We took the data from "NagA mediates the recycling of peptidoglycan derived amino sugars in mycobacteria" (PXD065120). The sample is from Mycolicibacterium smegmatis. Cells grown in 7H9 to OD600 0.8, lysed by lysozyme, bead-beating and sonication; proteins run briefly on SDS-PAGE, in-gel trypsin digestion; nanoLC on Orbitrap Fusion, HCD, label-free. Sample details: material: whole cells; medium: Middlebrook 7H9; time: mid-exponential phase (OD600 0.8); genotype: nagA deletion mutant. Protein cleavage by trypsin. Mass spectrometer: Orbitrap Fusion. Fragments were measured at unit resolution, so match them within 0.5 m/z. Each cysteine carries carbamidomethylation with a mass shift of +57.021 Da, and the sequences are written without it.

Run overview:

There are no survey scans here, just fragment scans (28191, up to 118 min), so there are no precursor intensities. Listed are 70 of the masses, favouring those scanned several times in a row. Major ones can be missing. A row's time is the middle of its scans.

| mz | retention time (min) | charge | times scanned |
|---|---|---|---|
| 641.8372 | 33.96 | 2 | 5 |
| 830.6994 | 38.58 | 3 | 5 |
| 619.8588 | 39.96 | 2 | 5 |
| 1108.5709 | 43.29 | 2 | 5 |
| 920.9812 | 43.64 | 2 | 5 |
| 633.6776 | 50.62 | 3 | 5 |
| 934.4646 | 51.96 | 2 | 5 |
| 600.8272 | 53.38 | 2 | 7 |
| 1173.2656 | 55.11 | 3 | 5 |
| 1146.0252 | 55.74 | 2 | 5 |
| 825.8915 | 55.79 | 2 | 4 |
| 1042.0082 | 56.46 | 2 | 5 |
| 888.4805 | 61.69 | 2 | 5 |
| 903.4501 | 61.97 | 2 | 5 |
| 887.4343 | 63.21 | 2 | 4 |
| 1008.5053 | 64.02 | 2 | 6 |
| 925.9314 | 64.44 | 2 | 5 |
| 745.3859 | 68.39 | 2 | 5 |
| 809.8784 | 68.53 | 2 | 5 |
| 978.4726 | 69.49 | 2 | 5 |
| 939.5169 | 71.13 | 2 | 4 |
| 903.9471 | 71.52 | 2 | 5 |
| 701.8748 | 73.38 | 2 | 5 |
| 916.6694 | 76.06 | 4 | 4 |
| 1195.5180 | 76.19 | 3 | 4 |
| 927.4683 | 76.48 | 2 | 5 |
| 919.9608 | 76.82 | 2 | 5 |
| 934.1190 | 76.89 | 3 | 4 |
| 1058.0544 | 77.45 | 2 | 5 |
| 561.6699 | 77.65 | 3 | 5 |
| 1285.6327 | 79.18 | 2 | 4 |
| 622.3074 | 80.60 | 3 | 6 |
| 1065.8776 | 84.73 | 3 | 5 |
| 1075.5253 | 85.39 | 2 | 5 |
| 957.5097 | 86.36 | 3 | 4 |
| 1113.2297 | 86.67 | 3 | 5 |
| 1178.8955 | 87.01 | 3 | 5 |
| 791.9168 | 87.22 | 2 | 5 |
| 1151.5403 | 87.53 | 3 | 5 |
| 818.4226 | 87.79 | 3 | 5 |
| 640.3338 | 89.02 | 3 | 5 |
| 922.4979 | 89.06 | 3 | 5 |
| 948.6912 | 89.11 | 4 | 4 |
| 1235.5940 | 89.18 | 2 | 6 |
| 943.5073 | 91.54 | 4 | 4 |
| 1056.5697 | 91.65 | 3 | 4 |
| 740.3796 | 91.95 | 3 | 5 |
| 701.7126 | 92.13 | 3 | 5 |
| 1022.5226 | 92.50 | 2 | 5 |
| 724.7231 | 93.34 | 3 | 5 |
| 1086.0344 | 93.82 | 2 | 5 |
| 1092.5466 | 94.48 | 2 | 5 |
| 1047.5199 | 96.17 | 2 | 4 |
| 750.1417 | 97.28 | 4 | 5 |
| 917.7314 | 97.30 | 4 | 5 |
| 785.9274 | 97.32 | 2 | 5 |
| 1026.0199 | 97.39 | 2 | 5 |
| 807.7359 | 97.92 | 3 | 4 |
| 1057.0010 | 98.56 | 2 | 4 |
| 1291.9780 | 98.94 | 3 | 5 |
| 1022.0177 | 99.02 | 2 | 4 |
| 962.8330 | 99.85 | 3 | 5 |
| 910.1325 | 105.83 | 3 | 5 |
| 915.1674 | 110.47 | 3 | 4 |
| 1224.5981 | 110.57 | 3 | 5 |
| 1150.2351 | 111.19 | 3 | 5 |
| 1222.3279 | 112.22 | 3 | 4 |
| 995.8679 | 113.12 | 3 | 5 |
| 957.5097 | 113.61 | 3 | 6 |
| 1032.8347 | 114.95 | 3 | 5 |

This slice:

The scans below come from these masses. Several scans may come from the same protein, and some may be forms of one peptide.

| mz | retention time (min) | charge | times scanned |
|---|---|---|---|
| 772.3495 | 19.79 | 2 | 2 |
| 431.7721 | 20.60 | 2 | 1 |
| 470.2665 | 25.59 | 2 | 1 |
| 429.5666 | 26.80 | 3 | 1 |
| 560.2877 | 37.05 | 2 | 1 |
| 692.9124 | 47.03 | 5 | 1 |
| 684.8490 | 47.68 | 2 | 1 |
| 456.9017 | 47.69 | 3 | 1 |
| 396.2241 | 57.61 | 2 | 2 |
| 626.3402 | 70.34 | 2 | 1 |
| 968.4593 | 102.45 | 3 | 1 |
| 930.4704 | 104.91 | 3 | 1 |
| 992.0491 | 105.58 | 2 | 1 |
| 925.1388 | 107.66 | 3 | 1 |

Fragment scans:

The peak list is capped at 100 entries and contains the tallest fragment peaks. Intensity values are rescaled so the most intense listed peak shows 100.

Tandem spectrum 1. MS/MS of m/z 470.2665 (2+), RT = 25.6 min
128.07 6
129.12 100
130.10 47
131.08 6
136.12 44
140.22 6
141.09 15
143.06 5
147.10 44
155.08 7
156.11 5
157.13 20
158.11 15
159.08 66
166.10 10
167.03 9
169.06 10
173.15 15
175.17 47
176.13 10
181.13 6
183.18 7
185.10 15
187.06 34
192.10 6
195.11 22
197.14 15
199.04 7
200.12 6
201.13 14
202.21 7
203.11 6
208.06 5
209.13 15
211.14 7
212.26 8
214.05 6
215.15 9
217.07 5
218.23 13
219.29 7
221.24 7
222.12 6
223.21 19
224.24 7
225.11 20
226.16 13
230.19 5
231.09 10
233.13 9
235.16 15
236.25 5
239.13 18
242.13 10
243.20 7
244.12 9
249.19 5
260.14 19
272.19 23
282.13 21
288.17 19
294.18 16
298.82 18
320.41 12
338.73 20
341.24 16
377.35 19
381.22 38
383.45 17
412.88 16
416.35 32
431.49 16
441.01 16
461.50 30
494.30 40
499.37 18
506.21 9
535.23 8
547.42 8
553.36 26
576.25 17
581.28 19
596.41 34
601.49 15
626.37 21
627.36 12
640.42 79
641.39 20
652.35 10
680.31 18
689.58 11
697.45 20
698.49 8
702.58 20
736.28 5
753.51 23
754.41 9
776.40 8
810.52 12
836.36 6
Proposed peptides:
1. DAISHGVLK (0.99)
Protein: GntR-family transcription regulator (MSMEI_2471, I7G8P4)
Assigned peaks: 129.12 y1-H2O, 147.10 y1, 159.08 a2, 169.06 b2-H2O, 187.06 b2, 260.14 y2, 272.19 a3, 282.13 b3-H2O, 341.24 y3-H2O, 412.88 y8^2, 416.35 y4, 461.50 precursor-H2O^2, 553.36 y5, 581.28 b6, 640.42 y6, 641.39 y6+i, 680.31 b7, 753.51 y7, 754.41 y7+i

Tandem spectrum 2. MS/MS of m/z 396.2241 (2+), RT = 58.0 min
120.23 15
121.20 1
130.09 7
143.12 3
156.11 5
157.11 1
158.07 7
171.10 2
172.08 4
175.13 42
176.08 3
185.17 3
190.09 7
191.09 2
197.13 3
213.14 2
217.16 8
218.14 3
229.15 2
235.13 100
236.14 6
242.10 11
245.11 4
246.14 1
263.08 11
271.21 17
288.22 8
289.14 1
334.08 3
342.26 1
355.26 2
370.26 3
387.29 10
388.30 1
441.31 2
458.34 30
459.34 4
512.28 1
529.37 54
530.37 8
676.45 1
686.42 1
Proposed peptides:
1. DFVAALR (0.65)
2. DFAVALR (0.30)
Two adjacent residues could be the other way round.
Protein: Esterase LipO (MSMEI_0296, I7FW09), if the peptide is right
Assigned peaks, taking the likeliest candidate: 120.23 imm. F, 158.07 y1-NH3, 175.13 y1, 235.13 a2, 245.11 b2-H2O, 263.08 b2, 271.21 y2-NH3, 288.22 y2, 334.08 a3, 387.29 precursor-H2O^2, 529.37 y5, 530.37 y5+i

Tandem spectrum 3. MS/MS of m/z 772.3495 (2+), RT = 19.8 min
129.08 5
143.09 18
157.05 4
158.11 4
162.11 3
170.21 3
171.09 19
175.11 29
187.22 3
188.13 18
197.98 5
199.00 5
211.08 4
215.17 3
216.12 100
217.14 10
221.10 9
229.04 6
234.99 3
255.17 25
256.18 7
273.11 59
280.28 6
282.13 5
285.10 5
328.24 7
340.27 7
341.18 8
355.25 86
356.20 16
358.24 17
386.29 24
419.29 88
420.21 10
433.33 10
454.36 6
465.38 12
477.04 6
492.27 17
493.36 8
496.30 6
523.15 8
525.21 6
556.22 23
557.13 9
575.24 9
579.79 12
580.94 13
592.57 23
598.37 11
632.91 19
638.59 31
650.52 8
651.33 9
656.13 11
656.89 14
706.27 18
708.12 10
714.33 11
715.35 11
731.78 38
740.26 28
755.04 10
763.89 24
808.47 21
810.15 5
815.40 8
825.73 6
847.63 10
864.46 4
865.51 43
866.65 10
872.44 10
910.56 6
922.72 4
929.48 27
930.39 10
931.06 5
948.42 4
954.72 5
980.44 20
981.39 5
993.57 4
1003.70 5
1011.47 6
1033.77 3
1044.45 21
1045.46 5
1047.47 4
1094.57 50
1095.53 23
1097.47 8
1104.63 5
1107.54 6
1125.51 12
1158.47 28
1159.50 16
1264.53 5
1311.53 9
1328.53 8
Proposed peptides:
1. NTGINDGGTSAHPM(+15.99)R (0.99)
Protein: Biotin sulfoxide reductase bisC (Molybdopterin oxidoreductase) (bisC, I7G9A9)
Assigned peaks: 157.05 y1-H2O, 158.11 y1-NH3, 175.11 y1, 188.13 a2, 216.12 b2, 255.17 b3-H2O, 273.11 b3, 358.24 a4, 386.29 b4, 419.29 y3, 420.21 y3+i, 465.38 y9^2, 556.22 y4, 557.13 y4+i, 579.79 y11^2, 598.37 b6-NH3, 714.33 y6, 715.35 y14^2, 815.40 y7, 872.44 y8, 929.48 y9, 930.39 y9+i, 1044.45 y10, 1045.46 y10+i, 1097.47 a12, 1107.54 b12-H2O, 1125.51 b12, 1158.47 y11, 1159.50 y11+i, 1311.53 y13-NH3, 1328.53 y13

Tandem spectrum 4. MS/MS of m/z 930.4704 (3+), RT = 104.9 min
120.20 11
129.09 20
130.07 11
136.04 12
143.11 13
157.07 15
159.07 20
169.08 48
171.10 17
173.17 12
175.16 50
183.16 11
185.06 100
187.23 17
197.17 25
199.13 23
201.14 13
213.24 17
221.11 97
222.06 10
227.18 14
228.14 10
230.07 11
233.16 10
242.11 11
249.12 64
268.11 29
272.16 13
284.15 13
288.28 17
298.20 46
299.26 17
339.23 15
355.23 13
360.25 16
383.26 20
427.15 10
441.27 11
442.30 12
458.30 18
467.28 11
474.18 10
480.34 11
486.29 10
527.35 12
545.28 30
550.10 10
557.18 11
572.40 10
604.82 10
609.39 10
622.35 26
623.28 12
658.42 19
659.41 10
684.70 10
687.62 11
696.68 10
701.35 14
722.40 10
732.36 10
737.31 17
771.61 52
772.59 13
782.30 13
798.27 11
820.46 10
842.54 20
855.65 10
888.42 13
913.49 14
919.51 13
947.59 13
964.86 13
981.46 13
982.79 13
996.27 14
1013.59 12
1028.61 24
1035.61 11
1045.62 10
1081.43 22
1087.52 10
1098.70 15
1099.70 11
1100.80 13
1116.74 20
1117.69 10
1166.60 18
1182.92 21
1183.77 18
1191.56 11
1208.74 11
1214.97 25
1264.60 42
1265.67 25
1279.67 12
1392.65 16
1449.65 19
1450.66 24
Proposed peptides:
1. TFIPVAAVTDM(+15.99)LLHPGEPFDYNGLR (0.99)
Protein: Biotin sulfoxide reductase bisC (Molybdopterin oxidoreductase) (bisC, I7G9A9)
Assigned peaks: 120.20 imm. F, 136.04 imm. Y, 157.07 y1-H2O, 175.16 y1, 221.11 a2, 249.12 b2, 288.28 y2, 441.27 b4-H2O or y4-H2O, 622.35 y5, 623.28 y5+i, 701.35 y12^2, 737.31 y6, 981.46 y8, 996.27 y17^2, 1045.62 y18^2, 1081.43 y19^2, 1116.74 y20^2, 1264.60 y11, 1265.67 y11+i

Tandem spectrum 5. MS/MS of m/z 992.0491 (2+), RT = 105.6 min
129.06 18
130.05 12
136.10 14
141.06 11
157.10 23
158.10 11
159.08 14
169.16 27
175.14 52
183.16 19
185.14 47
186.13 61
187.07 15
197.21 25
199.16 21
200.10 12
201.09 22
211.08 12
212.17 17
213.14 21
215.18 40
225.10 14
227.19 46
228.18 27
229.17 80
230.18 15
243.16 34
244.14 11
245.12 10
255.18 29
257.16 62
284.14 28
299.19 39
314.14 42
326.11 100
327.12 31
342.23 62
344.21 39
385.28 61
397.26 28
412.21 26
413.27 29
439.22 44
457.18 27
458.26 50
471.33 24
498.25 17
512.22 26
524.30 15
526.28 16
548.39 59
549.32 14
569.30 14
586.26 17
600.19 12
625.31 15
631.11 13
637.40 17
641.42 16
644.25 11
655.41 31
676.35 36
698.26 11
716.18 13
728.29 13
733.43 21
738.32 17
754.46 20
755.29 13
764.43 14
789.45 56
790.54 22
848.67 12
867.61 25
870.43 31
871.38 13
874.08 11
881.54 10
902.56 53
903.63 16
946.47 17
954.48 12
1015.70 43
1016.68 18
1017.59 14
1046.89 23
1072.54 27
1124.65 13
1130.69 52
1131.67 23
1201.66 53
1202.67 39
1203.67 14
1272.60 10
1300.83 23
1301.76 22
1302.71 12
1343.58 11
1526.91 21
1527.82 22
Proposed peptides:
1. AGGALSPEVADLLLQYPLR (0.80)
2. AGGASLPEVADLLLQYPLR (0.15)
Two adjacent residues could be the other way round.
Protein: Alpha-1,4-glucan:maltose-1-phosphate maltosyltransferase (glgE, Q9RP48), if the peptide is right
Assigned peaks, taking the likeliest candidate: 129.06 b2, 136.10 imm. Y, 157.10 y1-H2O, 175.14 y1, 186.13 b3, 229.17 a4, 257.16 b4, 342.23 a5, 385.28 y3, 439.22 b6-H2O, 457.18 b6, 526.28 a7, 548.39 y4, 549.32 y4+i, 655.41 a8, 676.35 y5, 754.46 a9, 764.43 b9-H2O, 789.45 y6, 790.54 y6+i, 902.56 y7, 903.63 y7+i, 1015.70 y8, 1016.68 y8+i, 1130.69 y9, 1131.67 y9+i, 1201.66 y10, 1202.67 y10+i, 1300.83 y11, 1301.76 y11+i, 1526.91 y13, 1527.82 y13+i

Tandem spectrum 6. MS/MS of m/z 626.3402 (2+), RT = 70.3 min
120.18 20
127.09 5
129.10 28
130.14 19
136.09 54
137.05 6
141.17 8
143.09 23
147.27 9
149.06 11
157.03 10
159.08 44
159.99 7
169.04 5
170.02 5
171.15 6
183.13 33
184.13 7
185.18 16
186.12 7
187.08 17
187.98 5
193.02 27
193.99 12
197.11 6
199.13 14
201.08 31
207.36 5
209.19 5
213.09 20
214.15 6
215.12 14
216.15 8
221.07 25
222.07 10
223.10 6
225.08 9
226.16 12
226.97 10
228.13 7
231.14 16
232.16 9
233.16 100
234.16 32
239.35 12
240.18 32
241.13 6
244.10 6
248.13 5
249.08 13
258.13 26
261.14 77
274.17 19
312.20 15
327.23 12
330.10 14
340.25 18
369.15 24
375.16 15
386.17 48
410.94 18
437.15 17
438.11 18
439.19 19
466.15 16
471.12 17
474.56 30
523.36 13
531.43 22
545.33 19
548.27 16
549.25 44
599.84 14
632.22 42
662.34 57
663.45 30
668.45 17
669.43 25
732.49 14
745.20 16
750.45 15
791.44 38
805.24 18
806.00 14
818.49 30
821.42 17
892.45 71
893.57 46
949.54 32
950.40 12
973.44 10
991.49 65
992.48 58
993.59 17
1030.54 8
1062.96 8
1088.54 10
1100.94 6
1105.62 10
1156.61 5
Proposed peptides:
1. FIVTEIYPGGR (0.99)
Protein: Cyclopropane-fatty-acyl-phospholipid synthase 1 (MSMEG_1205, A0QRQ9)
Assigned peaks: 136.09 imm. Y, 157.03 y1-H2O, 215.12 y2-NH3, 232.16 y2, 233.16 a2, 244.10 b2-NH3, 261.14 b2, 369.15 y4-NH3, 386.17 y4, 549.25 y5, 662.34 y6, 663.45 y6+i, 791.44 y7, 892.45 y8, 893.57 y8+i, 973.44 y9-H2O, 991.49 y9

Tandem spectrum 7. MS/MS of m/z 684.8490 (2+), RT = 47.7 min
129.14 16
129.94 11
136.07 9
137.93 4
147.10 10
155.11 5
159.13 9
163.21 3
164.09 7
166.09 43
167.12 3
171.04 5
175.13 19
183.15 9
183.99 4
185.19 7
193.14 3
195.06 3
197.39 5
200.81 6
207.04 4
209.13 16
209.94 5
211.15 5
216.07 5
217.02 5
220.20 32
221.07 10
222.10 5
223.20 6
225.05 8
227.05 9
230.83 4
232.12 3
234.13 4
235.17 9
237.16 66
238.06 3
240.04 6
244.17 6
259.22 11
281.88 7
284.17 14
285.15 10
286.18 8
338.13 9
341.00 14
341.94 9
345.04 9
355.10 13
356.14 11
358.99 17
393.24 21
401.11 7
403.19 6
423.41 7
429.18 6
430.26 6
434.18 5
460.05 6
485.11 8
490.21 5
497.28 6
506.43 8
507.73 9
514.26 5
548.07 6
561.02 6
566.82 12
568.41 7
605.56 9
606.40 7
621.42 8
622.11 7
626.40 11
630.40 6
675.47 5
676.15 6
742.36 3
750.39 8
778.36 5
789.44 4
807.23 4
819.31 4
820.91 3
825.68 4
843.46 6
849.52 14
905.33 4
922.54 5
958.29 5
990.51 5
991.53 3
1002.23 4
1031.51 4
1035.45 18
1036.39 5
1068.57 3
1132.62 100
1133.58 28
Proposed peptides:
1. VHPGEVELDFAR (0.99)
Protein: DUF3109 family protein (MSMEG_0938, A0QR03)
Assigned peaks: 175.13 y1, 209.13 a2, 237.16 b2, 393.24 y3, 566.82 y10^2, 621.42 y5, 626.40 y11-H2O^2, 750.39 y6, 843.46 b8-H2O, 849.52 y7, 1035.45 y9, 1036.39 y9+i, 1132.62 y10, 1133.58 y10+i

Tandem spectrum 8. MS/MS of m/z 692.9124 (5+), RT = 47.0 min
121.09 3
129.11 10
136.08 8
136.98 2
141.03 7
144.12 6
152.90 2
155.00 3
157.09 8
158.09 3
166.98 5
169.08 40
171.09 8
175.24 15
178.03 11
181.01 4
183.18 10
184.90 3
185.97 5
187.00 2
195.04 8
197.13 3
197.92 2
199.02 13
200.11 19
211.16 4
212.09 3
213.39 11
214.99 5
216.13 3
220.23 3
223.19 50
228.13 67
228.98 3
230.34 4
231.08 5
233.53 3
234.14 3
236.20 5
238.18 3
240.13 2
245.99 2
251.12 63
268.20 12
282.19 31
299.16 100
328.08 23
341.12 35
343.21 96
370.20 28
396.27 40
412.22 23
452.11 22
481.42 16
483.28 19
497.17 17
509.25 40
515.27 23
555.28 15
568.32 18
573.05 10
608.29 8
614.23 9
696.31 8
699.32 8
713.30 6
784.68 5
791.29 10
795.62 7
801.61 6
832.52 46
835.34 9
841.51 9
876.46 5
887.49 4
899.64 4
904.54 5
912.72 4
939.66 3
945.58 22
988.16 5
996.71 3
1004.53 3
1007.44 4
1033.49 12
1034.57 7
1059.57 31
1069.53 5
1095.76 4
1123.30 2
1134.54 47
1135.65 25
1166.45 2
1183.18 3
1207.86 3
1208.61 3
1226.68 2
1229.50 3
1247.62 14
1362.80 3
Proposed peptides: unidentified

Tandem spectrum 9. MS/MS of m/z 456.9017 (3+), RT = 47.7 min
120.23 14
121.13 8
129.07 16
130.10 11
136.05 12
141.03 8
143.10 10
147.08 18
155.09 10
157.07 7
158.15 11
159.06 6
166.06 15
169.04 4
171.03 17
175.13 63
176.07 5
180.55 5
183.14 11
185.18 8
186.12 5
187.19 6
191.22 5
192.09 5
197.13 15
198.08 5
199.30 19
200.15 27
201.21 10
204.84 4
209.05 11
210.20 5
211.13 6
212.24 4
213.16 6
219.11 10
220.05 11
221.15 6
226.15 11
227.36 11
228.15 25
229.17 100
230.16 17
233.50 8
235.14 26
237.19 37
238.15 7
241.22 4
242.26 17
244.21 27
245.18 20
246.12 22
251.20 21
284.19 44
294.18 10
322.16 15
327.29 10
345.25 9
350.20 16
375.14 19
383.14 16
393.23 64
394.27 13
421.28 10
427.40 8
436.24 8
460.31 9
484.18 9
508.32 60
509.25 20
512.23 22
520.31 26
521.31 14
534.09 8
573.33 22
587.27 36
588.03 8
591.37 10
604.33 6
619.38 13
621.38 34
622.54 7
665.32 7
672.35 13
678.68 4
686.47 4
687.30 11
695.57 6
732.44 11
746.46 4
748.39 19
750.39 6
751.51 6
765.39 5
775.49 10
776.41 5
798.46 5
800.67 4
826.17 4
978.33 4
Same neutral mass as scan 7, in a different charge state and at about the same time. The peaks in common include that scan's b2, y1, y3, y5 and y6.
Proposed peptides:
1. VHPGEVELDFAR (0.99)
Protein: DUF3109 family protein (MSMEG_0938, A0QR03)
Assigned peaks: 120.23 imm. F, 158.15 y1-NH3, 175.13 y1, 197.13 y3^2, 219.11 b2-H2O, 228.15 y2-H2O, 229.17 y2-NH3, 237.19 b2, 246.12 y2, 393.23 y3, 394.27 y3+i, 508.32 y4, 509.25 y4+i, 520.31 b5, 604.33 y5-NH3, 619.38 b6, 621.38 y5, 622.54 y5+i, 748.39 b7, 750.39 y6

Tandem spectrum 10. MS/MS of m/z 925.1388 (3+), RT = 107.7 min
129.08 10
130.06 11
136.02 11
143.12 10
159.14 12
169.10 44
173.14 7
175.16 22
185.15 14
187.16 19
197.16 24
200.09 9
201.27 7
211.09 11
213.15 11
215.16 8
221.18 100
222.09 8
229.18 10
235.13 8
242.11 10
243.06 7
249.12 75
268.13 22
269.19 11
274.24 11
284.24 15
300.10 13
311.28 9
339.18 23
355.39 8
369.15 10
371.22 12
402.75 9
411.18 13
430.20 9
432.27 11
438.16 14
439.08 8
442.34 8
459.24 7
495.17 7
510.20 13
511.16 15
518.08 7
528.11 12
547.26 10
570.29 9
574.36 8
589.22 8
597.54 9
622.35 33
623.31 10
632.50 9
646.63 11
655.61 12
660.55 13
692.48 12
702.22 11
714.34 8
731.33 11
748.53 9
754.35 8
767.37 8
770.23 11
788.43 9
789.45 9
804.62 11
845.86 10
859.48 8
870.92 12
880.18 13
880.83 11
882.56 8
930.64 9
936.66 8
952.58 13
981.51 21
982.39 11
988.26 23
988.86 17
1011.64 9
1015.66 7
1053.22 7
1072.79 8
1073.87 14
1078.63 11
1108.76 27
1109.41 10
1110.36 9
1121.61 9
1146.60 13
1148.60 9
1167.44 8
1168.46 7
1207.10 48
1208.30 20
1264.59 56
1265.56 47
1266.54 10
Against scan 4, the neutral mass is about 15.99 Da lighter. Recurring here: scan 4's b2, y1, y5, y8 and y11. Shifted by that mass, divided by the ion's charge: scan 4's y17^2 to 988.26, y20^2 to 1108.76.
Proposed peptides:
1. TFIPVAAVTDMLLHPGEPFDYNGLR (0.99)
Protein: Biotin sulfoxide reductase bisC (Molybdopterin oxidoreductase) (bisC, I7G9A9)
Assigned peaks: 136.02 imm. Y, 173.14 y3^2, 175.16 y1, 221.18 a2, 249.12 b2, 622.35 y5, 623.31 y5+i, 880.18 y15^2, 882.56 b9-H2O, 936.66 b18-H2O^2, 981.51 y8, 982.39 y8+i, 988.26 y17^2, 1015.66 b10, 1108.76 y20^2, 1146.60 b11, 1167.44 y10, 1168.46 y10+i, 1207.10 y22^2, 1264.59 y11, 1265.56 y11+i

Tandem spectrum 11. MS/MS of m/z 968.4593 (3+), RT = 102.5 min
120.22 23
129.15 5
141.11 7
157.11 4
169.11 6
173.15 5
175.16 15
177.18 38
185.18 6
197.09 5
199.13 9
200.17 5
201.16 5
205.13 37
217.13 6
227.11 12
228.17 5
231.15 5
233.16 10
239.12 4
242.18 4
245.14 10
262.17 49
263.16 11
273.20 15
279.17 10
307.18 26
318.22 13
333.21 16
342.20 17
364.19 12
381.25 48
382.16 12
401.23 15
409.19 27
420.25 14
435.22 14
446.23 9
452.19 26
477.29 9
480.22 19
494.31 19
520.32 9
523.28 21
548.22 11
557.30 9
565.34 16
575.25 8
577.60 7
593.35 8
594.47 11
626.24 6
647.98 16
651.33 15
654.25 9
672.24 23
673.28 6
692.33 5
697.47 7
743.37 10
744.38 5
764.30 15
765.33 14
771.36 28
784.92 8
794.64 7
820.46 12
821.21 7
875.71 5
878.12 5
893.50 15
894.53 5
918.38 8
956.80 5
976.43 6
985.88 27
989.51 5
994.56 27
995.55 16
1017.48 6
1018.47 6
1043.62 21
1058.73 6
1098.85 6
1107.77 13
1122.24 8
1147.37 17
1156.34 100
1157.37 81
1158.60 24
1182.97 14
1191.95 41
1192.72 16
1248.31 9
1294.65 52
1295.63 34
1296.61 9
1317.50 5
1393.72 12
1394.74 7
Proposed peptides:
1. GFGFIAPEDGSADVFVHYTEIQGSGFR (0.99)
Protein: Probable cold shock protein A (cspA, A0R5E1)
Assigned peaks: 120.22 imm. F, 157.11 y1-H2O, 175.16 y1, 177.18 a2, 205.13 b2, 262.17 b3, 381.25 a4, 409.19 b4, 494.31 a5, 523.28 y5, 565.34 a6, 575.25 b6-H2O or b12^2, 593.35 b6, 647.98 y11^2, 651.33 y6, 697.47 y12^2, 764.30 y7, 771.36 y13^2 or y21^3, 820.46 y14^2, 878.12 y15^2, 893.50 y8, 894.53 y8+i, 985.88 y18^2, 994.56 y9, 995.55 y9+i, 1107.77 y20^2, 1156.34 y21^2, 1191.95 y22^2, 1248.31 y23^2, 1294.65 y11, 1295.63 y11+i, 1393.72 y12, 1394.74 y12+i

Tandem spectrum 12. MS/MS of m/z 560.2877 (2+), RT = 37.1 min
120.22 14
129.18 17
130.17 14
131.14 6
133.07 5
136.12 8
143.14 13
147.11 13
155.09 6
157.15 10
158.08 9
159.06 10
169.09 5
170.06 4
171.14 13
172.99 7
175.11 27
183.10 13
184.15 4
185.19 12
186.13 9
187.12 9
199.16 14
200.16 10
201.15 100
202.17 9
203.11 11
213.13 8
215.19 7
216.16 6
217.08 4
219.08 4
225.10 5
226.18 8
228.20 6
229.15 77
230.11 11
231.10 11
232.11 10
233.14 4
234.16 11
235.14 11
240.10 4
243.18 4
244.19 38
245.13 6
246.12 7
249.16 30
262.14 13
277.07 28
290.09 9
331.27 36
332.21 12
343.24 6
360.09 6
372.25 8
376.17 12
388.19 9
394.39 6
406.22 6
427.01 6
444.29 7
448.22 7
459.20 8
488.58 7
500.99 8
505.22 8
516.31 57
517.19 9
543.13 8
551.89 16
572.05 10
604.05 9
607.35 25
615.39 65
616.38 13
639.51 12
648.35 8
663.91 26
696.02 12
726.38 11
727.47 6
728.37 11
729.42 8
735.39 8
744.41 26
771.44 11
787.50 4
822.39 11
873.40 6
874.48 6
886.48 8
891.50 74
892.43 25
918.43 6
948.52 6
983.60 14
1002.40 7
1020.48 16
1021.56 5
Proposed peptides:
1. VEFEVGQSPK (0.99)
Protein: Probable cold shock protein A (cspA, A0R5E1)
Assigned peaks: 120.22 imm. F, 129.18 y1-H2O, 147.11 y1, 201.15 a2, 226.18 y2-H2O, 229.15 b2, 244.19 y2, 331.27 y3, 376.17 b3, 459.20 y4, 505.22 b4, 516.31 y5, 517.19 y5+i, 615.39 y6, 616.38 y6+i, 726.38 y7-H2O, 744.41 y7, 771.44 b7-H2O, 873.40 y8-H2O, 891.50 y8, 892.43 y8+i, 1020.48 y9, 1021.56 y9+i

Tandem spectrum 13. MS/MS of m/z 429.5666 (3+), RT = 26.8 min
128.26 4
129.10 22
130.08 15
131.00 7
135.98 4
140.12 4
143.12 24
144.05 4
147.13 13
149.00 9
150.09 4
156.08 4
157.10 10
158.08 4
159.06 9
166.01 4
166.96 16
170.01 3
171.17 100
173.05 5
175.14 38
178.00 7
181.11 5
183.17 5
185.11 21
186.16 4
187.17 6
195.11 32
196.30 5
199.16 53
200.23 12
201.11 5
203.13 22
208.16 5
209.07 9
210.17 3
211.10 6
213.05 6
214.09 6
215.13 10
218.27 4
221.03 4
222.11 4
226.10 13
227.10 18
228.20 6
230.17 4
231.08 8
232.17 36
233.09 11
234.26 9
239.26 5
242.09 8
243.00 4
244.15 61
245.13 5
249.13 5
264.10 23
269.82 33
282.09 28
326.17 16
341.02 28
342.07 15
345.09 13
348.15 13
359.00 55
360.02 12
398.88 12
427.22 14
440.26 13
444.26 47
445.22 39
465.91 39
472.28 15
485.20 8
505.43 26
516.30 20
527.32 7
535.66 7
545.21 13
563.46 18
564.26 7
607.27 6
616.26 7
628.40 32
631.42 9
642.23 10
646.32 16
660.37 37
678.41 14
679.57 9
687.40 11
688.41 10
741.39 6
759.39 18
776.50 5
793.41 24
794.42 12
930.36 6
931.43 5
Proposed peptides:
1. VVGTHDDLFKR (0.99)
Protein: Biotin sulfoxide reductase bisC (Molybdopterin oxidoreductase) (bisC, I7G9A9)
Assigned peaks: 157.10 y1-H2O, 171.17 a2, 175.14 y1, 181.11 b2-H2O, 199.16 b2, 227.10 y5^3, 465.91 y7^2, 516.30 y8^2, 563.46 y4, 564.26 y4+i, 678.41 y5, 793.41 y6, 794.42 y6+i, 930.36 y7

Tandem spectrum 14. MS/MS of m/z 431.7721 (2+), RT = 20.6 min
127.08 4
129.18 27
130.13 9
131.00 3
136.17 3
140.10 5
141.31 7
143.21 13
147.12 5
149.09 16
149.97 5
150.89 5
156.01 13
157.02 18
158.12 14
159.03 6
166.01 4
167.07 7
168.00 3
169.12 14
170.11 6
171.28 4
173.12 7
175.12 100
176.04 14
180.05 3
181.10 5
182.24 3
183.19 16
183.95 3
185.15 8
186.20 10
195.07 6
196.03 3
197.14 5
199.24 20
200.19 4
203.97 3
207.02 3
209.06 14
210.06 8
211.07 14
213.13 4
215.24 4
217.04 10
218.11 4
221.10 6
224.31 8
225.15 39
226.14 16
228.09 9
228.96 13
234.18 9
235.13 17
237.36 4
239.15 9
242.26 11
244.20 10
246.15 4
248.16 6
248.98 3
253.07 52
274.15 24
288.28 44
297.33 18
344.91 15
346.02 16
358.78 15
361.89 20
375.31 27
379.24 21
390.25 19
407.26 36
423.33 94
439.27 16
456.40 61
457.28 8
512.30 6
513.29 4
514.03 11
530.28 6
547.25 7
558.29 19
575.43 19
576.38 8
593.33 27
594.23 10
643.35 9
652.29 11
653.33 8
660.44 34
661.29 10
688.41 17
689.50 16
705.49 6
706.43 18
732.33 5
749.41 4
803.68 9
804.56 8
Proposed peptides:
1. RLHPALR (0.99)
Protein: Alpha-1,4-glucan:maltose-1-phosphate maltosyltransferase (glgE, Q9RP48)
Assigned peaks: 129.18 a1, 175.12 y1, 242.26 a2, 253.07 b2-NH3 or b4^2, 288.28 y2, 297.33 y5^2, 379.24 a3, 390.25 b3-NH3, 407.26 b3, 439.27 y4-NH3, 456.40 y4, 457.28 y4+i, 558.29 b5-NH3, 575.43 b5, 576.38 b5+i, 593.33 y5, 594.23 y5+i, 688.41 b6, 706.43 y6

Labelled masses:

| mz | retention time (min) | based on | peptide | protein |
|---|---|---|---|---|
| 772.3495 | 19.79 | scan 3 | NTGINDGGTSAHPM(+15.99)R | bisC |
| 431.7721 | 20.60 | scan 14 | RLHPALR | glgE |
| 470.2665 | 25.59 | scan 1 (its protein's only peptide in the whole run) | DAISHGVLK | GntR-family transcription regulator (I7G8P4) (rests on one peptide) |
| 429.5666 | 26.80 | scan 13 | VVGTHDDLFKR | bisC |
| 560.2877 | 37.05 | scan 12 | VEFEVGQSPK | cspA |
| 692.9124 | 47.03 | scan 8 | unknown | - |
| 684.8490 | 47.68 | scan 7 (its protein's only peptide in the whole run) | VHPGEVELDFAR | DUF3109 family protein (A0QR03) (rests on one peptide) |
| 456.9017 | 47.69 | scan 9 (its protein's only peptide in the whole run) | VHPGEVELDFAR | DUF3109 family protein (A0QR03) (rests on one peptide) |
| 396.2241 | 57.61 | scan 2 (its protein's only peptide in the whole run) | DFVAALR (uncertain) | Esterase LipO (I7FW09), if the peptide is right (rests on one peptide) |
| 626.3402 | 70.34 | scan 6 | FIVTEIYPGGR | Cyclopropane-fatty-acyl-phospholipid synthase 1 (A0QRQ9) |
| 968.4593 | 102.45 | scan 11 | GFGFIAPEDGSADVFVHYTEIQGSGFR | cspA |
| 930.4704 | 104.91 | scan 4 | TFIPVAAVTDM(+15.99)LLHPGEPFDYNGLR | bisC |
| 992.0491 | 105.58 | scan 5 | AGGALSPEVADLLLQYPLR (uncertain) | glgE, if the peptide is right |
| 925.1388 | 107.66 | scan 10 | TFIPVAAVTDMLLHPGEPFDYNGLR | bisC |

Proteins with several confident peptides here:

- Scans 3, 4, 10 and 13: 3 peptides of Biotin sulfoxide reductase bisC (Molybdopterin oxidoreductase) (bisC, I7G9A9). These scans cover residues 154-164, 188-202 and 381-405 of its 763 residues.
- Scans 11 and 12: 2 peptides of Probable cold shock protein A (cspA, A0R5E1). These scans cover residues 14-40 and 48-57 of its 67 residues.